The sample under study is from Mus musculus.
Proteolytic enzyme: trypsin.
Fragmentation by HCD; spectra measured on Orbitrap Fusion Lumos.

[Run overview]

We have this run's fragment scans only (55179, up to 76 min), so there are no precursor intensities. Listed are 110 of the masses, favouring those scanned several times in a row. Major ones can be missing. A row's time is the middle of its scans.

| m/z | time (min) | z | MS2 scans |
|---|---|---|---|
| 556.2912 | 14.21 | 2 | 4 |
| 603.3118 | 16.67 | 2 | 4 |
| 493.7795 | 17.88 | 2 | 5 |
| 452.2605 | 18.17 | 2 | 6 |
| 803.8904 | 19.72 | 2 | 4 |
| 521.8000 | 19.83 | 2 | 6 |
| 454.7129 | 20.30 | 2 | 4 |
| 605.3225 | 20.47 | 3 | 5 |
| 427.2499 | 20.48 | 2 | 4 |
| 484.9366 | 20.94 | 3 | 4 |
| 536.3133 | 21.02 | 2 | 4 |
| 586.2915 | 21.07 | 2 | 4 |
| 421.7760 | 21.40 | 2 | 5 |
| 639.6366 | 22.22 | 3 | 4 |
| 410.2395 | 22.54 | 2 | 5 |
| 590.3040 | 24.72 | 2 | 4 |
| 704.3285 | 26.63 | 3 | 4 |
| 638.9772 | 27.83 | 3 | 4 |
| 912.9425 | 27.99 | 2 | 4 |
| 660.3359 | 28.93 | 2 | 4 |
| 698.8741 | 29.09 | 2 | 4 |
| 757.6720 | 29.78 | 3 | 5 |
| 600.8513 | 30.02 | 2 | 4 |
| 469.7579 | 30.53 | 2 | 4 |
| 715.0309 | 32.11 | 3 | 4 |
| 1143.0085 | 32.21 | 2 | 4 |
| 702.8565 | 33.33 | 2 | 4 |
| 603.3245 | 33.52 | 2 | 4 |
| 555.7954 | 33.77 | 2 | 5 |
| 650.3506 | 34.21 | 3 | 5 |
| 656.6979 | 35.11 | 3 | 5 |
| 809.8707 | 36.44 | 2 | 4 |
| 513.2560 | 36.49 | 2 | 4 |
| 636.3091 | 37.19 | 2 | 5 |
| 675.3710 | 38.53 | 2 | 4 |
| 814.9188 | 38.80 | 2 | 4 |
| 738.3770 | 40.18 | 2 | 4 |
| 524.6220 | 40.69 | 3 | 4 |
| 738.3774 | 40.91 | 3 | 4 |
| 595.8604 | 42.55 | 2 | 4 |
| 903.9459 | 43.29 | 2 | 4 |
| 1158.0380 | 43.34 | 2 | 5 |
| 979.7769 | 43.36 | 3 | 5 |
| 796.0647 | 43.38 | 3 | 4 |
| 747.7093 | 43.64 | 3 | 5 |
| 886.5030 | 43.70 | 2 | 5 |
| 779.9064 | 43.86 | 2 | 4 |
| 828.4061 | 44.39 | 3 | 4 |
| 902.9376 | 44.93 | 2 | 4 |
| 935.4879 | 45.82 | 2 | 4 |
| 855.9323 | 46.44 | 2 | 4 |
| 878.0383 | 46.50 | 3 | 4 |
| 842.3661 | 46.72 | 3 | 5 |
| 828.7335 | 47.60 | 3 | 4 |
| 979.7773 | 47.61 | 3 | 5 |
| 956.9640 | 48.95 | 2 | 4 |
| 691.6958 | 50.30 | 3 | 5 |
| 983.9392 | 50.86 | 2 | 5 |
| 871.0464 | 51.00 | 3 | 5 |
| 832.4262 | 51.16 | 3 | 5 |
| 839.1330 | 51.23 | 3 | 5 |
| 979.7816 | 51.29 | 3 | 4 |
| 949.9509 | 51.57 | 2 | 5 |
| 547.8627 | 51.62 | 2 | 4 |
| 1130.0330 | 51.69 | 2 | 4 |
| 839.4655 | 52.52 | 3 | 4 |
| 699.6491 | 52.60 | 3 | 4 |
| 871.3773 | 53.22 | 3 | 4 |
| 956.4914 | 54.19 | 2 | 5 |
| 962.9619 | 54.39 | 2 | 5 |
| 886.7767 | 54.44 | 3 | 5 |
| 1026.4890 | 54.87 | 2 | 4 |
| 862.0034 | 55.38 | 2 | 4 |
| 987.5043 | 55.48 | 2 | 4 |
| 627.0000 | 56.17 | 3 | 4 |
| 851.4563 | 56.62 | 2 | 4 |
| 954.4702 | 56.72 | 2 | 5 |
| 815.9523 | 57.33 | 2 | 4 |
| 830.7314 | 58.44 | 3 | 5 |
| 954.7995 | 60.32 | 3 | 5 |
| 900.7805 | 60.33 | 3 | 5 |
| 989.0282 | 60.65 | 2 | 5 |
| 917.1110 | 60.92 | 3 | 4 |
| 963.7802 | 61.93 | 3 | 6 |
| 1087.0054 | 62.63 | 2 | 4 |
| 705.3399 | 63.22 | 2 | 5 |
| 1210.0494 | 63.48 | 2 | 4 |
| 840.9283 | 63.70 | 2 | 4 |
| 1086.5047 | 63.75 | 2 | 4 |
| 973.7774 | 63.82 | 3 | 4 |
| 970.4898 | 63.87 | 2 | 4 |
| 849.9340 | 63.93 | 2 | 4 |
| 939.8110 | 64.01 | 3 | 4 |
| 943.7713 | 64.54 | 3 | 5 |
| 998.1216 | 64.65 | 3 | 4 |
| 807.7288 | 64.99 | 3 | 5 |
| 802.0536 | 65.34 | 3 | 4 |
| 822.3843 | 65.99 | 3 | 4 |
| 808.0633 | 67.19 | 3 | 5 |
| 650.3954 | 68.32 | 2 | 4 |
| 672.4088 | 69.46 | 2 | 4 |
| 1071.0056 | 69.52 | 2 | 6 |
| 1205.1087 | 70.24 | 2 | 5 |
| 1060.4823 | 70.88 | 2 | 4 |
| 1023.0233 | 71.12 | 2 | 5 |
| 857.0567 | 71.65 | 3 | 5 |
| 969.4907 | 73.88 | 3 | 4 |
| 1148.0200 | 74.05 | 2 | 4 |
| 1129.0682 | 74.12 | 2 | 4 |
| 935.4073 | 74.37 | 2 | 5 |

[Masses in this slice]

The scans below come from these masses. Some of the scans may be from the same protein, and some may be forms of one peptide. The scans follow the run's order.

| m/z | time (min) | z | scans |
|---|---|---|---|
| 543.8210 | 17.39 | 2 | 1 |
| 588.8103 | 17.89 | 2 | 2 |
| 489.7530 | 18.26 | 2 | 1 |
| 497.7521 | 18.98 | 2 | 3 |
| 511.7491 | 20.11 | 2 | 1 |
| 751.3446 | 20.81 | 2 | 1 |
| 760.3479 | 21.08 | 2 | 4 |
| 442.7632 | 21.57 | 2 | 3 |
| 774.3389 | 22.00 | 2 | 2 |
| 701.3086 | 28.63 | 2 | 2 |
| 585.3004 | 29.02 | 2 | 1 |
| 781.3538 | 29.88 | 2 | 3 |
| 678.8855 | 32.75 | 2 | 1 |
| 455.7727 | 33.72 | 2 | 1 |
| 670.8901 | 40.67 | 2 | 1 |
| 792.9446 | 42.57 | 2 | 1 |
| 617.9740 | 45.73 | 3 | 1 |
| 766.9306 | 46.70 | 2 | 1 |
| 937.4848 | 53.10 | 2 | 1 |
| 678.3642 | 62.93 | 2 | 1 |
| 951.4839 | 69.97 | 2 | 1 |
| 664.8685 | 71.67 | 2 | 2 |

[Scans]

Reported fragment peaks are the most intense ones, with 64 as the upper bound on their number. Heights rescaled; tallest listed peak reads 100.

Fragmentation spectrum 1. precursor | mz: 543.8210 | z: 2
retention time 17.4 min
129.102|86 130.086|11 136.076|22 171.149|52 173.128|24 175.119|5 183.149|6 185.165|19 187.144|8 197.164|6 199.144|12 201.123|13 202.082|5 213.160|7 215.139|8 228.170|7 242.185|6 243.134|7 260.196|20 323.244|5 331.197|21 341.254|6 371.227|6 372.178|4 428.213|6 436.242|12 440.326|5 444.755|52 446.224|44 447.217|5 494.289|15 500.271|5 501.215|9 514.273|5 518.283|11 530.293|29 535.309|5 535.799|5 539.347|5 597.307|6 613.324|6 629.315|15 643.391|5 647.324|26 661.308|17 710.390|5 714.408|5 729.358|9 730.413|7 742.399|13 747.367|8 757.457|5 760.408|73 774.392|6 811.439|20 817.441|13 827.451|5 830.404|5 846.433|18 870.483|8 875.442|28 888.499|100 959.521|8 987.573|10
Explained peaks: y2 +LK (260.196), y4 +EE (518.283), y5 +E (647.324), y6 +L (760.408), y7 +K (888.499), y7 2+ (444.755), y8 +V (987.573), y8 2+ (494.289), b2 +VV (199.144), b4 +KL (440.326), b7 +EEE (827.451), y1-H2O (129.102), y1-NH3 (130.086), y2-H2O (242.185), y3-H2O (371.227), y4-H2O (500.271), y5-H2O (629.315), y6-H2O (742.399), y7-NH3 2+ (436.242), a2 (171.149), parent-NH3 2+ (535.309), LE-CO internal (215.139), VK internal (228.170), LE internal (243.134), VKL internal (341.254), LEE internal (372.178)
Assignment: VVKLEEELK
Confidence: 99%

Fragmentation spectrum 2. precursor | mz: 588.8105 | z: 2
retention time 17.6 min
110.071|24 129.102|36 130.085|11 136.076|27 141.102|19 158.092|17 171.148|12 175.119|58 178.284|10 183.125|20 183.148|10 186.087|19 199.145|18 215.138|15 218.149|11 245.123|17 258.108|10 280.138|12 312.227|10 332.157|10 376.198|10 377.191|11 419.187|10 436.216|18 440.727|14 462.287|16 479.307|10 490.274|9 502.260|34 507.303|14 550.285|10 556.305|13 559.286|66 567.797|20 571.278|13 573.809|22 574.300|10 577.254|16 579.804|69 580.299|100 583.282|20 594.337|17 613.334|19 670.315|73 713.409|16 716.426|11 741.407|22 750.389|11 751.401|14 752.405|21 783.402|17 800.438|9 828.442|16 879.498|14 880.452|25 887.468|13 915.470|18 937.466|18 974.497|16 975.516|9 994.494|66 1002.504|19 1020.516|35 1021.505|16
Explained peaks: y1 +R (175.119), y4 +SSS (436.216), y5 +F (583.282), y6 +S (670.315), y7 +I (783.402), y8 +P (880.452), y8 2+ (440.727), y9 +G (937.466), y10 +G (994.494), b1 +(+26)-R (183.125), b5 (507.303), b6 +S (594.337), b7 +F (741.407), b8 +S (828.442), b9 +S (915.470), b10 +S (1002.504), y1-NH3 (158.092), y2-NH3 (245.123), y3-NH3 (332.157), y4-NH3 (419.187), b3-NH3 (280.138), b4-NH3 (377.191), b5-NH3 (490.274), a5 (479.307), a7 (713.409), a8 (800.438), a9 (887.468), parent-H2O 2+ (579.804), parent-NH3 2+ (580.299)
Assignment: (+26)-RGGPISFSSSR
Confidence: 90%
Source protein: Myosin-10 (Myh10, Q61879)

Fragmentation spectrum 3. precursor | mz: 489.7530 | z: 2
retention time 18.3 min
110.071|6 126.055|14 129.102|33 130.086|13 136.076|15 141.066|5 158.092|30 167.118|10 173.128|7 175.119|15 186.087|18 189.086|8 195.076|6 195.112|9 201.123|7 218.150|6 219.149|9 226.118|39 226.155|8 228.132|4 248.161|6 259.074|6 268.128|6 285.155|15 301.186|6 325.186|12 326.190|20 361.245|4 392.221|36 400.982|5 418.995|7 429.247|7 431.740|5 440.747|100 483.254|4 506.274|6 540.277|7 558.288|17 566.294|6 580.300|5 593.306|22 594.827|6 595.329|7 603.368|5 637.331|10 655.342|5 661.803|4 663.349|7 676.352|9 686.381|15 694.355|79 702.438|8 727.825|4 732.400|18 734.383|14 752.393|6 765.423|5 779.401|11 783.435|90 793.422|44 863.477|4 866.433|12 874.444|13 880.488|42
Explained peaks: y1 +R (175.119), y4 +MSI (506.274), y5 +S (593.306), y6 +T (694.355), y7 +V (793.422), b2 +NA (186.087), b3 +V (285.155), b3-NH3 (268.128), a2 (158.092)
Assignment: NAVTSMSIR
Confidence: 99%
Source protein: Hyccin (Hycc1, Q6P9N1)

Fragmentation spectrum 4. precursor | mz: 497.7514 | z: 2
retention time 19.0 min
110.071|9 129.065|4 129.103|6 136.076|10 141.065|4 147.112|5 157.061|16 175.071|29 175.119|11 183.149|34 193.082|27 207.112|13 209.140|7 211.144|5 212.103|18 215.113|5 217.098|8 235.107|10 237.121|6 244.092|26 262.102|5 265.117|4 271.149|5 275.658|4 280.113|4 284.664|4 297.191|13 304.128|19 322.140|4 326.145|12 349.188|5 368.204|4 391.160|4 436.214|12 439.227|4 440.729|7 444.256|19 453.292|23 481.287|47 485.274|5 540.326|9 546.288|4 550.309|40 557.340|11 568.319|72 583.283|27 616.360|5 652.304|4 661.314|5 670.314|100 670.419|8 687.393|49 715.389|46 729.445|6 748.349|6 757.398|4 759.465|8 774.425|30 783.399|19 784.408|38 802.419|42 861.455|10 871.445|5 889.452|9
Relative to scan 2, the neutral mass is about 182.12 Da lighter. Shared peaks include scan 2's y1, y4, y5, y6, y7 and y8 2+.
Explained peaks: y1 +R (175.119), y4 +SSS (436.214), y5 +F (583.283), y6 +S (670.314), y7 +I (783.399), y8 2+ +P (440.729), b3 +GGP (212.103), y6-H2O (652.304), SSS-H2O internal (244.092), SSS internal (262.102), SFS-H2O internal (304.128), SFS internal (322.140)
Assignment: GGPISFSSSR
Confidence: 99%
Source protein: Myosin-10 (Myh10, Q61879)

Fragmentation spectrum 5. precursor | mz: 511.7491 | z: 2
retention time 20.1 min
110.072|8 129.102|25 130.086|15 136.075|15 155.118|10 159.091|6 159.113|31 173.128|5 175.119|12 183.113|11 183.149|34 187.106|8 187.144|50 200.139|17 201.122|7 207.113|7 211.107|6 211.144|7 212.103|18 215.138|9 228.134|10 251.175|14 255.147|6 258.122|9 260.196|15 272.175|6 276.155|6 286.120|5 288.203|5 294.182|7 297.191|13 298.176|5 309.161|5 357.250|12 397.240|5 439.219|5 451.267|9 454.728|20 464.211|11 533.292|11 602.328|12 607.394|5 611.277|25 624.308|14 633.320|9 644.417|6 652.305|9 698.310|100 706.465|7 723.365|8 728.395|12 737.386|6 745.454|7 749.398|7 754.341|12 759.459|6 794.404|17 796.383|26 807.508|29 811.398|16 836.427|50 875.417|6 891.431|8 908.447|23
Explained peaks: y1 +R (175.119), y4 +SSS(fo) (464.211), y5 +F (611.277), y6 +S (698.310), y7 +I (811.398), y8 +P (908.447), y8 2+ (454.728), b3 +GGP (212.103), PIS internal (298.176)
Assignment: GGPISFSSS(fo)R
Confidence: 30%
Other contenders: GGPISFSS(fo)SR, probability 30%; GGPISFS(fo)SSR, probability 30%
Localization is not certain.
Source protein: Myosin-10 (Myh10, Q61879)

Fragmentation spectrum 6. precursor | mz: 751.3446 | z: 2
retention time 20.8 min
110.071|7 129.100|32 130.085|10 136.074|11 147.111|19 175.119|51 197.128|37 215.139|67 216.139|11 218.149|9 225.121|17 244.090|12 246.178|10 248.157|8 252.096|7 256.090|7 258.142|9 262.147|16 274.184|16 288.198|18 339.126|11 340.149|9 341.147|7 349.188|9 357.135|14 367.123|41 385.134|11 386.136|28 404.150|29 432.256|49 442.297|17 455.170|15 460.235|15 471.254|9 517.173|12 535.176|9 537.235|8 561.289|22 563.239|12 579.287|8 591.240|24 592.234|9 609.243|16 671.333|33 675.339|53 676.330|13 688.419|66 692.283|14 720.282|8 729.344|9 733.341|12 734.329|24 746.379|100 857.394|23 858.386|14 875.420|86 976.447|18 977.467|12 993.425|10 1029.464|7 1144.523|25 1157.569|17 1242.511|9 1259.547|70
Explained peaks: y1 +R (175.119), y2 +S (262.147), y4 +GL (432.256), y6 +NE (675.339), y7 +A (746.379), y8 +E (875.420), y11 +DAT(-h2o) (1144.523), y12 +D (1259.547), y7-NH3 (729.344), y8-NH3 (858.386), y12-NH3 (1242.511), b2-H2O (225.121), b3-H2O (340.149), b4-H2O (455.170), b6-H2O (609.243), a2 (215.139), NE internal (244.090), DDAT(-h2o) internal (385.134), a2 M+1 (216.139)
Assignment: ELDDAT(-h2o)EANEGLSR
Confidence: 45%
Other contenders: ELDD(-h2o)ATEANEGLSR, probability 40%
Localization is not certain.
Source protein: Myosin-10 (Myh10, Q61879)

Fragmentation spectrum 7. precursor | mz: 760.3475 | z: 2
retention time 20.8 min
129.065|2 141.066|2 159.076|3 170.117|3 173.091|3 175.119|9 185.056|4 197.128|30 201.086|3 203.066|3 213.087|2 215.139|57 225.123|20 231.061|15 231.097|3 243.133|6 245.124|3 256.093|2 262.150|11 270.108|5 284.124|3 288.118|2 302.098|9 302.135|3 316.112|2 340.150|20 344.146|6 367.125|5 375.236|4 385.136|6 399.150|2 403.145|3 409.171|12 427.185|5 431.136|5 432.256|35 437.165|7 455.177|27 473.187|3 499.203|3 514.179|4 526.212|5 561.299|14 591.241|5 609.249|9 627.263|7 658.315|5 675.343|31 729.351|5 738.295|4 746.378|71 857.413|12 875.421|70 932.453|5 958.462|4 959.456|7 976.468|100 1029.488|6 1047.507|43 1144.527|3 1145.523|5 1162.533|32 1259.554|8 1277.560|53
Explained peaks: y1 +R (175.119), y2 +S (262.150), y3 +L (375.236), y4 +G (432.256), y5 +E (561.299), y6 +N (675.343), y7 +A (746.378), y8 +E (875.421), y9 +T (976.468), y10 +A (1047.507), y11 +D (1162.533), y12 +D (1277.560), b2 +EL (243.133), b4 +DD (473.187), y2-NH3 (245.124), y6-NH3 (658.315), y7-NH3 (729.351), y8-H2O (857.413), y9-H2O (958.462), y10-H2O (1029.488), y11-H2O (1144.527), y12-H2O (1259.554), b2-H2O (225.123), b3-H2O (340.150), b4-H2O (455.177), b5-H2O (526.212), b6-H2O (627.263), a2 (215.139), AT internal (173.091), EA internal (201.086), DD-CO internal (203.066), TE-H2O internal (213.087), DD internal (231.061), TE internal (231.097), DAT-H2O internal (270.108), ATE-H2O internal (284.124), DAT internal (288.118), DDA internal (302.098), ATE internal (302.135), LDD internal (344.146), DDAT internal (403.145)
Assignment: ELDDATEANEGLSR
Confidence: 99%
Source protein: Myosin-10 (Myh10, Q61879)

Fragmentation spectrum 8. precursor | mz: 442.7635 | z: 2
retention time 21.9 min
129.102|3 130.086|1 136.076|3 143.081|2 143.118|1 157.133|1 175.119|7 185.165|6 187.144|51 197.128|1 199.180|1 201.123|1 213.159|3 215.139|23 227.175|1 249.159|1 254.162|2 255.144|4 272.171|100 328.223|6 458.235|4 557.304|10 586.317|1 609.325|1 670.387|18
Explained peaks: y1 +R (175.119), y2 +P (272.171), y4 +AD (458.235), y5 +V (557.304), y6 +L (670.387), b2 +TL (215.139), b3 +L (328.223), y2-H2O (254.162), y2-NH3 (255.144), b2-H2O (197.128), a2 (187.144), LV-CO internal (185.165), LL-CO internal (199.180), LV internal (213.159), LL internal (227.175)
Assignment: TLLVADPR
Confidence: 99%
Source protein: Small ribosomal subunit protein uS9 (Rps16, P14131)

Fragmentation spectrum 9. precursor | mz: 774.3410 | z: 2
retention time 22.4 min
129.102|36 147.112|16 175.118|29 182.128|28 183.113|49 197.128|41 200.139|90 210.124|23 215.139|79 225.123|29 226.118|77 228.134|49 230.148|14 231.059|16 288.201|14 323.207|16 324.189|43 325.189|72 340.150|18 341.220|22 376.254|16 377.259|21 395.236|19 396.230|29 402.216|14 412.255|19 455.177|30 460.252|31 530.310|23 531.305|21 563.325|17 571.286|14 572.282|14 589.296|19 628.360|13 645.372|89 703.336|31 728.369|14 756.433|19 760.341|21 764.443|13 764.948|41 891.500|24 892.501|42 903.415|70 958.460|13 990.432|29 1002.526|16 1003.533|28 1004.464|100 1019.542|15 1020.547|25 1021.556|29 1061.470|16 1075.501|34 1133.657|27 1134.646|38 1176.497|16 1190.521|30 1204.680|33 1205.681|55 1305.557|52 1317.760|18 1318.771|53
Compared with scan 7, the neutral mass is about 27.99 Da heavier. The peaks in common include scan 7's y1. Shifted by that mass: that scan's y4 to 460.252, y5 to 589.296, y6 to 703.336, y8 to 903.415, y9 to 1004.464.
Explained peaks: y1 +R (175.118), y4 +GLS(fo) (460.252), y5 +E (589.296), y6 +N (703.336), y8 +EA (903.415), y9 +T (1004.464), y10 +A (1075.501), y11 +D (1190.521), y12 +D (1305.557), y5-H2O (571.286), b2-H2O (225.123), b3-H2O (340.150), b4-H2O (455.177), a2 (215.139)
Assignment: ELDDATEANEGLS(fo)R
Confidence: 85%
Source protein: Myosin-10 (Myh10, Q61879)

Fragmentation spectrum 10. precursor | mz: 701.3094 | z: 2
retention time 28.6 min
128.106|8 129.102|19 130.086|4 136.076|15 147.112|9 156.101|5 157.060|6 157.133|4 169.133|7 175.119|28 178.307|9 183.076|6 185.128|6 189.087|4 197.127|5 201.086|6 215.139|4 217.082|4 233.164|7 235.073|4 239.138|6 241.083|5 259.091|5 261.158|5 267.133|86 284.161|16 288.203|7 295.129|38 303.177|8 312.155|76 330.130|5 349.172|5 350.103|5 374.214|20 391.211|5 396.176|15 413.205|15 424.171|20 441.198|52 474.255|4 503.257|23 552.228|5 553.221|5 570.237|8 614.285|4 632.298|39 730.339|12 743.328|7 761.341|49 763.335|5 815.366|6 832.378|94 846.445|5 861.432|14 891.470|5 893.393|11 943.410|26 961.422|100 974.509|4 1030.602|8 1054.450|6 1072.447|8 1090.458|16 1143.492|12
Explained peaks: y1 +R (175.119), b2 +EE (259.091), b3 +A (330.130), b5 +QR (614.285), b6 +E (743.328), b8 +AE (943.410), b9 +M(ox) (1090.458), y4-H2O (570.237), b2-H2O (241.083), b9-H2O (1072.447)
Assignment: EEAQREAEM(ox)HR
Confidence: 80%
Source protein: Serine/threonine-protein kinase 16 (Stk16, O88697), if the peptide is right

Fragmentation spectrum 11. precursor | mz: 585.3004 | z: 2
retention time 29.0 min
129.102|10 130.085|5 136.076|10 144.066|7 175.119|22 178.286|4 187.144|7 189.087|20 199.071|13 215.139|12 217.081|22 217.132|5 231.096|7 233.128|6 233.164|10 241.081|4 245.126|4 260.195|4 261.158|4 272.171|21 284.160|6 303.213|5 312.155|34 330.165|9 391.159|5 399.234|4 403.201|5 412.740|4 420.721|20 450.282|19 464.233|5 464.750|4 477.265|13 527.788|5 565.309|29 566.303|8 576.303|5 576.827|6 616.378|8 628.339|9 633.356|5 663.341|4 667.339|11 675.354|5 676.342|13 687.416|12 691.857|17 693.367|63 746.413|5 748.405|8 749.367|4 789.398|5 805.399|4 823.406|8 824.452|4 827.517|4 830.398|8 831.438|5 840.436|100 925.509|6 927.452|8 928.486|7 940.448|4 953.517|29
Explained peaks: y1 +R (175.119), y2 +K (303.213), y3 +F (450.282), y4 +D (565.309), y5 +Q (693.367), y6 +F (840.436), y6 2+ (420.721), y7 +L (953.517), y7 2+ (477.265), y8 2+ +T (527.788), b2 +DT (217.081), b3 +L (330.165), y5-H2O (675.354), y5-NH3 (676.342), y6-NH3 (823.406), b2-H2O (199.071), b3-H2O (312.155), a2 (189.087), TL-CO internal (187.144), TL internal (215.139), LF-CO internal (233.164), LF internal (261.158), FQD internal (391.159)
Assignment: DTLFQDFKR
Confidence: 99%

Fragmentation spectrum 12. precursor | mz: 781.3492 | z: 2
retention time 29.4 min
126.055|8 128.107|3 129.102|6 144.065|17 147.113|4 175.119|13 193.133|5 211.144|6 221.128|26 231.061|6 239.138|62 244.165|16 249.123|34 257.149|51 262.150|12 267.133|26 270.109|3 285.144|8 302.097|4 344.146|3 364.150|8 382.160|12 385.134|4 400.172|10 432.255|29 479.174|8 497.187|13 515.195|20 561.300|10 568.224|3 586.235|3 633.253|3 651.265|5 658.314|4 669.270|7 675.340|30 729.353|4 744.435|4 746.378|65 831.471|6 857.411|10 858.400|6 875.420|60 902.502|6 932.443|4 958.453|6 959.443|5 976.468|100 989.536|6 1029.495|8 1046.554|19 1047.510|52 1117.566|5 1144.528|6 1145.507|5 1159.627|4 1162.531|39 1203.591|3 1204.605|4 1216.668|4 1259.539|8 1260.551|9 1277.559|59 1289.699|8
Against scan 7, the neutral mass is about 42.00 Da heavier. The peaks in common include scan 7's y5, y6, y7, y8, y9, y10, y11 and y12. Moved by the same mass: scan 7's b2 to 285.144, b4 to 515.195.
Explained peaks: y1 +R (175.119), y2 +S (262.150), y4 +GL (432.255), y5 +E (561.300), y6 +N (675.340), y7 +A (746.378), y8 +E (875.420), y9 +T (976.468), y10 +A (1047.510), y11 +D (1162.531), y12 +D (1277.559), b2 +(ac)-EL (285.144), b3 +D (400.172), b4 +D (515.195), b5 +A (586.235), y6-NH3 (658.314), y7-NH3 (729.353), y8-H2O (857.411), y8-NH3 (858.400), y9-H2O (958.453), y9-NH3 (959.443), y10-H2O (1029.495), y11-H2O (1144.528), y11-NH3 (1145.507), y12-H2O (1259.539), b2-H2O (267.133), b3-H2O (382.160), b4-H2O (497.187), b5-H2O (568.224), b6-H2O (669.270), a1 (144.065), a2 (257.149), DD internal (231.061), DDA internal (302.097), LDD internal (344.146), y12-H2O M+1 (1260.551)
Assignment: (ac)-ELDDATEANEGLSR
Confidence: 50%
Source protein: Myosin-10 (Myh10, Q61879), if the peptide is right

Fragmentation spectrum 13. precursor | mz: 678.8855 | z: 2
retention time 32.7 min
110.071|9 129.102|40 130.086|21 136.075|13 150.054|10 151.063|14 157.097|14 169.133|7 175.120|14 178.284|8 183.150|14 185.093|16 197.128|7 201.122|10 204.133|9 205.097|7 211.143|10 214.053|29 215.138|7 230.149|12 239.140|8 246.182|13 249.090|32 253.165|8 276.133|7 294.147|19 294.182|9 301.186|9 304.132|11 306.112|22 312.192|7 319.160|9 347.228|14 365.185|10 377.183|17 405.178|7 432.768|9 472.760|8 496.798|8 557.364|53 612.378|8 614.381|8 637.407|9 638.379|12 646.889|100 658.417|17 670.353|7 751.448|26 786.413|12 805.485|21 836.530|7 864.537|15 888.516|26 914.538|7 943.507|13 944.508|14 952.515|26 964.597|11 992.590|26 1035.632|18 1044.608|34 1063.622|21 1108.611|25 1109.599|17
Explained peaks: none
Assignment: unknown

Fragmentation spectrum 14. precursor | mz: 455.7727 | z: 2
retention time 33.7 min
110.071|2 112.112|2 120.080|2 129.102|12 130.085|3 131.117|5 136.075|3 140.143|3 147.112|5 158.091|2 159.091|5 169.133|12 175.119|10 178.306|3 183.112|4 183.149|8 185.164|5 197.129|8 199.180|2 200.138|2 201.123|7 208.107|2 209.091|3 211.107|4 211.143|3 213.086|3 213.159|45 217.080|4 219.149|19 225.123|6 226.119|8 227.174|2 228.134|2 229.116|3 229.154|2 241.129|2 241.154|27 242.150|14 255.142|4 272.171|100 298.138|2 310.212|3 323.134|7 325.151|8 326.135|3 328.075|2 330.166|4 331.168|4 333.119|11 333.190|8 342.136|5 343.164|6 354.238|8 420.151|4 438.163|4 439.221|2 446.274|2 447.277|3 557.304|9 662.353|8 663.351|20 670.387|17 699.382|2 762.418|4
Relative to scan 8, this peptide measures about 26.02 Da heavier. Shared peaks include that scan's y1, y2, y5 and y6. Moved by the same mass: that scan's b2 to 241.154, b3 to 354.238.
Explained peaks: y1 +R (175.119), y2 +P (272.171), y5 +VAD (557.304), y6 +L (670.387), b2 +(+26)-TL (241.154), b3 +L (354.238), y1-NH3 (158.091), y2-NH3 (255.142), a2 (213.159), LL-CO internal (199.180), DP internal (213.086), LL internal (227.174)
Assignment: (+26)-TLLVADPR
Confidence: 85%
Source protein: Small ribosomal subunit protein uS9 (Rps16, P14131)

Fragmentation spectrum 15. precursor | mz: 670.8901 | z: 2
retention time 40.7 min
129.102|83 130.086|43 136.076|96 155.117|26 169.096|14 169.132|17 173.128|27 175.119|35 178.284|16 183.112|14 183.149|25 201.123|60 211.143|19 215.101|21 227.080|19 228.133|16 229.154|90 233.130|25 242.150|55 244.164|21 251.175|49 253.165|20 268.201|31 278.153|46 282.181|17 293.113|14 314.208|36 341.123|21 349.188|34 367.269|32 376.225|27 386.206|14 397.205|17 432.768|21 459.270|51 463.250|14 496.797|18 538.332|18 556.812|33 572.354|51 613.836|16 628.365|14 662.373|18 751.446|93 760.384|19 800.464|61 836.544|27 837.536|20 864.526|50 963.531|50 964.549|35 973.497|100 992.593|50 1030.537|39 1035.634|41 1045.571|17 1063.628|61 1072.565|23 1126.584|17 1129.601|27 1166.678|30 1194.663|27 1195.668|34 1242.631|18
Explained peaks: y2 +MK (278.153), y3 +A (349.188), y9 (1045.571), b4 (538.332), b6 +VN (751.446), b6 2+ (376.225), b7 +L (864.526), b7 2+ (432.768), b8 +Q (992.593), b8 2+ (496.797), b9 +A (1063.628), b10 +M (1194.663), y1-H2O (129.102), y1-NH3 (130.086), a9 (1035.634), parent-NH3 2+ (662.373), b10 M+1 (1195.668)
Assignment: (+26)-LRLEVNLQAMK
Confidence: 25%

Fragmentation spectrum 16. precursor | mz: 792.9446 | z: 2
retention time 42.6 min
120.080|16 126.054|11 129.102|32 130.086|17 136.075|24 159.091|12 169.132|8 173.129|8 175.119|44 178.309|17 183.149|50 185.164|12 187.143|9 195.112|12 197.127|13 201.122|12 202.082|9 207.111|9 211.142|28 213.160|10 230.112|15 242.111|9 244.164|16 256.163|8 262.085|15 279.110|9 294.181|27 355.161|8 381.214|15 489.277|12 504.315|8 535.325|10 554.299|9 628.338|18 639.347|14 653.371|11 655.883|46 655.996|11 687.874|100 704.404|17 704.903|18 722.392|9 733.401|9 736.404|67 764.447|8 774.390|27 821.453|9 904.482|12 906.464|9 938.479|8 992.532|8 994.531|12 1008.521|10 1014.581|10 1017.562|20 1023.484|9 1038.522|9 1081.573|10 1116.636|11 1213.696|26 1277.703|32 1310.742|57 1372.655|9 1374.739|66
Explained peaks: y2 +FK (294.181), y3 +S (381.214), y6 +QNV (722.392), y7 +V (821.453), y9 +IM(ox) (1081.573), y11 +PV (1277.703), y11 2+ (639.347), y12 +P (1374.739), y12 2+ (687.874), y13 2+ +P (736.404), b2 +IP (211.142), b5 +PPV (504.315), b7 +IM(ox) (764.447), y1-H2O (129.102), y1-NH3 (130.086), y10-CH4SO (1116.636), y11-CH4SO (1213.696), y12-CH4SO (1310.742), y12-CH4SO 2+ (655.883), y13-CH4SO 2+ (704.404), a2 (183.149), PPVIM(ox) internal (554.299), PPVIM(ox)V internal (653.371), imm. F (120.080), y13-CH4SO 2+ M+1 (704.903)
Assignment: IPPPVIM(ox)VQNVSFK
Confidence: 99%
Source protein: ATP-binding cassette sub-family F member 2 (Abcf2, Q99LE6)

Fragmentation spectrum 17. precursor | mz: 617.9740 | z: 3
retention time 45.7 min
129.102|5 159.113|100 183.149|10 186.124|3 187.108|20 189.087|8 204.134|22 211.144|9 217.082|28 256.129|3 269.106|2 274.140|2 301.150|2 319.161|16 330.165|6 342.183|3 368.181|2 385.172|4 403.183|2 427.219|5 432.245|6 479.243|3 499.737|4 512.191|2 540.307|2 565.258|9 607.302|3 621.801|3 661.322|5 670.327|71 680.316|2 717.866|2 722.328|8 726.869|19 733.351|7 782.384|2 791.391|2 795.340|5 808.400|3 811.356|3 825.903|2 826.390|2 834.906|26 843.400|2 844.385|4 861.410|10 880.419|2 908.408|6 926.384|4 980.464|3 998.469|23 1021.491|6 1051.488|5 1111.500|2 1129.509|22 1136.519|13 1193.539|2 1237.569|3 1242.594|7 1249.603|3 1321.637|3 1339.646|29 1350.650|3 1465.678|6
Explained peaks: y3 2+ +PEK (187.108), y11 (1321.637), y11 2+ (661.322), b2 +ST (189.087), b4 +TP(ox) (403.183), b8 (908.408), b9 +L (1021.491), b10 +D (1136.519), y1-H2O (129.102), b4-H2O (385.172)
Assignment: STTP(ox)KEM(ox)TLDQKSPEK
Confidence: 40%
Source protein: Microtubule-associated protein 1A (Map1a, Q9QYR6), if the peptide is right

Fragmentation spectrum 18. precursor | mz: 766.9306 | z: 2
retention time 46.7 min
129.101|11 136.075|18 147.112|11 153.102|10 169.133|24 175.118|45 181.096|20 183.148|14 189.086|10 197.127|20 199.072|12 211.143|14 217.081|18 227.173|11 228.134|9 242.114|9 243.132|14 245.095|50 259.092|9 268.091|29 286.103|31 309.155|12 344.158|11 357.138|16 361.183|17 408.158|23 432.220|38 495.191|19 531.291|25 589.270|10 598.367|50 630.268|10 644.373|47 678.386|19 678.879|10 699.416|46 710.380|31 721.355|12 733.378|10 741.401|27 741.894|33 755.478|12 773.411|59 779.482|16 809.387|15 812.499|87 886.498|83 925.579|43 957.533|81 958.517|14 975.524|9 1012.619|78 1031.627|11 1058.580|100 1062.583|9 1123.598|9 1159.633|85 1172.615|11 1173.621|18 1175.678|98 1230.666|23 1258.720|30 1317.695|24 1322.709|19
Explained peaks: y1 +R (175.118), y5 (598.367), y6 +T (699.416), y7 +I (812.499), y8 +I (925.579), y9 +S (1012.619), y10 +Y (1175.678), y11 +M(ox) (1322.709), y12 2+ +P (710.380), b2 +IP (211.143), b6 (721.355), y12-CH4SO 2+ (678.386), a2 (183.148), PM(ox)Y internal (408.158), PM(ox)YS internal (495.191), imm. Y (136.075)
Assignment: IPM(ox)YSIITPNVLR
Confidence: 99%
Source protein: Complement C3 (C3, P01027)

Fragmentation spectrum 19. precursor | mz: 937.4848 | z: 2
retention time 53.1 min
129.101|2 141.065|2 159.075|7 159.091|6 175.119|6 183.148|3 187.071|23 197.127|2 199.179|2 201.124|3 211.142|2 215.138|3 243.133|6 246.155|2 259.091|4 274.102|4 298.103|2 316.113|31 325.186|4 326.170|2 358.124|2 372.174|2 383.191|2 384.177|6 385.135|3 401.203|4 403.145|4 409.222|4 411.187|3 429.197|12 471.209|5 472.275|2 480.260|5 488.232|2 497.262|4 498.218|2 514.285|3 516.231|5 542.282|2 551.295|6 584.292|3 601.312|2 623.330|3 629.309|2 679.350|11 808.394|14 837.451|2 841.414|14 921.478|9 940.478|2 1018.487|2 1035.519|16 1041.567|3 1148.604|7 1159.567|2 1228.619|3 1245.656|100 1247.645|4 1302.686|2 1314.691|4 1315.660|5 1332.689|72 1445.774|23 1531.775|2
Explained peaks: y1 +R (175.119), y2 +A (246.155), y3 +Y (409.222), y4 +A (480.260), y5 +A (551.295), y6 +Q (679.350), y7 +E (808.394), y8 +L (921.478), y9 +N (1035.519), y10 +L (1148.604), y11 +P (1245.656), y11 2+ (623.330), y12 +S (1332.689), y13 +L (1445.774), b2 +GE (187.071), b3 +E (316.113), b4 +L (429.197), b5 +L (542.282), b6 +S (629.309), y9-NH3 (1018.487), y12-NH3 (1315.660), b3-H2O (298.103), b4-H2O (411.187), a2 (159.075), a4 (401.203), a5 (514.285), PL-CO internal (183.148), LS internal (201.124), PL internal (211.142), EL-CO internal (215.138), EL internal (243.133), EE internal (259.091), PLN internal (325.186), EEL internal (372.174)
Assignment: GEELLSPLNLEQAAYAR
Confidence: 99%

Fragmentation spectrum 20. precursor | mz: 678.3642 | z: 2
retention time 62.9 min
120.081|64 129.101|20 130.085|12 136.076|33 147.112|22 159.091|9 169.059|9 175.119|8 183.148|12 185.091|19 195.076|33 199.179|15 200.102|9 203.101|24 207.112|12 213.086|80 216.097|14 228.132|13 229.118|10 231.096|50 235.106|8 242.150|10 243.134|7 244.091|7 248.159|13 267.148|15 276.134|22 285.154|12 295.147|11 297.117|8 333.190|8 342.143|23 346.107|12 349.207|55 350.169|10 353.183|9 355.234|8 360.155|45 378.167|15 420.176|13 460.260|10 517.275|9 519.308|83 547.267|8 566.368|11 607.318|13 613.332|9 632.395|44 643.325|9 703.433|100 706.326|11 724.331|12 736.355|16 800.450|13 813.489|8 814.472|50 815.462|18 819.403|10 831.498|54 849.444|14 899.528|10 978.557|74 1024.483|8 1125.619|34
Explained peaks: y1 +K (147.112), y2 +T (248.159), y3 +T (349.207), y5 +GI (519.308), y6 +L (632.395), y7 +A (703.433), y8 +Q (831.498), y9 +F (978.557), y10 +F (1125.619), b2 +(ac)-TS (231.096), b3 +F (378.167), b6 +FQA (724.331), y1-H2O (129.101), y1-NH3 (130.085), y8-H2O (813.489), y8-NH3 (814.472), b2-H2O (213.086), b3-H2O (360.155), b6-H2O (706.326), b7-H2O (819.403), a2 (203.101), a3 (350.169), QA internal (200.102), SF-CO internal (207.112), SF internal (235.106), ALG internal (242.150), FQ internal (276.134), ALGI internal (355.234), imm. F (120.081)
Assignment: (ac)-TSFFQALGITTK
Confidence: 80%
Source protein: Large ribosomal subunit protein uL10 (Rplp0, P14869), if the peptide is right

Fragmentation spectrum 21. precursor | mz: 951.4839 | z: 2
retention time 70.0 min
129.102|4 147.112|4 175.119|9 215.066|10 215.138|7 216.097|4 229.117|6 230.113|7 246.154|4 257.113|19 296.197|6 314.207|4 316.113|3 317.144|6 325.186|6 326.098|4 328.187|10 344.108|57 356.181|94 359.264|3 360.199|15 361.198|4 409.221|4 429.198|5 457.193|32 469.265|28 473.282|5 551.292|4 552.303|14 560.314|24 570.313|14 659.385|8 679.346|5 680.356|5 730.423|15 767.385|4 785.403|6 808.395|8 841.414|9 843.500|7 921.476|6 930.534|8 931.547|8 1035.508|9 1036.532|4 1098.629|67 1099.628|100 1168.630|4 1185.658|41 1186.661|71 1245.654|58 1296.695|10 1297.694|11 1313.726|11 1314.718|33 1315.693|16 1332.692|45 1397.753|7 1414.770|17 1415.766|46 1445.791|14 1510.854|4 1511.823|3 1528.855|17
Against scan 19, this peptide measures about 28.00 Da heavier. The peaks in common include scan 19's y3, y5, y6, y7, y8, y9, y11 and y12. Moved by the same mass: that scan's b2 to 215.066, b3 to 344.108, b4 to 457.193.
Explained peaks: y1 +R (175.119), y2 +A (246.154), y3 +Y (409.221), y5 +AA (551.292), y6 +Q (679.346), y7 +E (808.395), y8 +L (921.476), y9 +N (1035.508), y11 +PL (1245.654), y12 +S (1332.692), b2 +(fo)-GE (215.066), b3 +E (344.108), b4 +L (457.193), b3-H2O (326.098), a3 (316.113), a4 (429.198), LLS-H2O internal (296.197), LLS internal (314.207), PLN internal (325.186)
Assignment: (fo)-GEELLSPLNLEQAAYAR
Confidence: 85%

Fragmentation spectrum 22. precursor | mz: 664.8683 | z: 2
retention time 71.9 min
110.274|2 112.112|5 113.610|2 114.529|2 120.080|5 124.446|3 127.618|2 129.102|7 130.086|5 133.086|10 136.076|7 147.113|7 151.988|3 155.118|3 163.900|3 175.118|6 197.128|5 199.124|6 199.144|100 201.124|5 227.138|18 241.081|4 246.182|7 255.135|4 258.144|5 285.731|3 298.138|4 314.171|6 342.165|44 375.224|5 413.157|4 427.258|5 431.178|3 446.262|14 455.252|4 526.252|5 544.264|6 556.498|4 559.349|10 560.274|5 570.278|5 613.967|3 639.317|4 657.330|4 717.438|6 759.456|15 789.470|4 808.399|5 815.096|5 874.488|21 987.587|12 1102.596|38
Explained peaks: y1 +K (147.113), y2 +V (246.182), y3 +E (375.224), y4 +A (446.262), y5 +I (559.349), y7 +SI (759.456), y8 +D (874.488), y9 +L (987.587), y10 +D (1102.596), b2 +(+26)-SL (227.138), b3 +D (342.165), b4 +L (455.252), b5 +D (570.278), y1-H2O (129.102), y1-NH3 (130.086), a2 (199.144), a3 (314.171), a4 (427.258), SI internal (201.124), DLDS internal (431.178)
Assignment: (+26)-SLDLDSIIAEVK
Confidence: 75%

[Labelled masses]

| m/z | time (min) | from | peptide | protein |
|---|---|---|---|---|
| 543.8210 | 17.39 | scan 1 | VVKLEEELK | - |
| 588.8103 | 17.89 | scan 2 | (+26)-RGGPISFSSSR | Myh10 |
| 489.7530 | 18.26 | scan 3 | NAVTSMSIR | Hycc1 |
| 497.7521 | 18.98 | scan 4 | GGPISFSSSR | Myh10 |
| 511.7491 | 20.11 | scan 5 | GGPISFSSS(fo)R (site uncertain) | Myh10 |
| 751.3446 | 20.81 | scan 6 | ELDDAT(-h2o)EANEGLSR (site uncertain) | Myh10 |
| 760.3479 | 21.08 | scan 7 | ELDDATEANEGLSR | Myh10 |
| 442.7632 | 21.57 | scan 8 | TLLVADPR | Rps16 |
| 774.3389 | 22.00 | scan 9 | ELDDATEANEGLS(fo)R | Myh10 |
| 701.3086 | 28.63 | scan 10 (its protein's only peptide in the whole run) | EEAQREAEM(ox)HR (uncertain) | Stk16, if the peptide is right (rests on one peptide) |
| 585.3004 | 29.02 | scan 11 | DTLFQDFKR | - |
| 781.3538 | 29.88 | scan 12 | (ac)-ELDDATEANEGLSR (uncertain) | Myh10, if the peptide is right |
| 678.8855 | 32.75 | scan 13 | unknown | - |
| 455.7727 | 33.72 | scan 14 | (+26)-TLLVADPR | Rps16 |
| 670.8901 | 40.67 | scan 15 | (+26)-LRLEVNLQAMK (only a guess) | - |
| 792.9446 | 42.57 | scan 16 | IPPPVIM(ox)VQNVSFK | Abcf2 |
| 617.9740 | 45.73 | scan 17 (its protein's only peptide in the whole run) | STTP(ox)KEM(ox)TLDQKSPEK (only a guess) | Map1a, if the peptide is right (rests on one peptide) |
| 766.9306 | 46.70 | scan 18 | IPM(ox)YSIITPNVLR | C3 |
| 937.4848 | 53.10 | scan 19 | GEELLSPLNLEQAAYAR | - |
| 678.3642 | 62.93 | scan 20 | (ac)-TSFFQALGITTK (uncertain) | Rplp0, if the peptide is right |
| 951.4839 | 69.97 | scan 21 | (fo)-GEELLSPLNLEQAAYAR | - |
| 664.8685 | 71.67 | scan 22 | (+26)-SLDLDSIIAEVK (uncertain) | - |

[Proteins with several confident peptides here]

- Scans 2, 4, 5, 6, 7 and 9: 3 peptides of Myosin-10 (Myh10, Q61879). These scans cover residues 1906-1919 and 1930-1940 of its 1976 residues. Scan 12 may belong here too.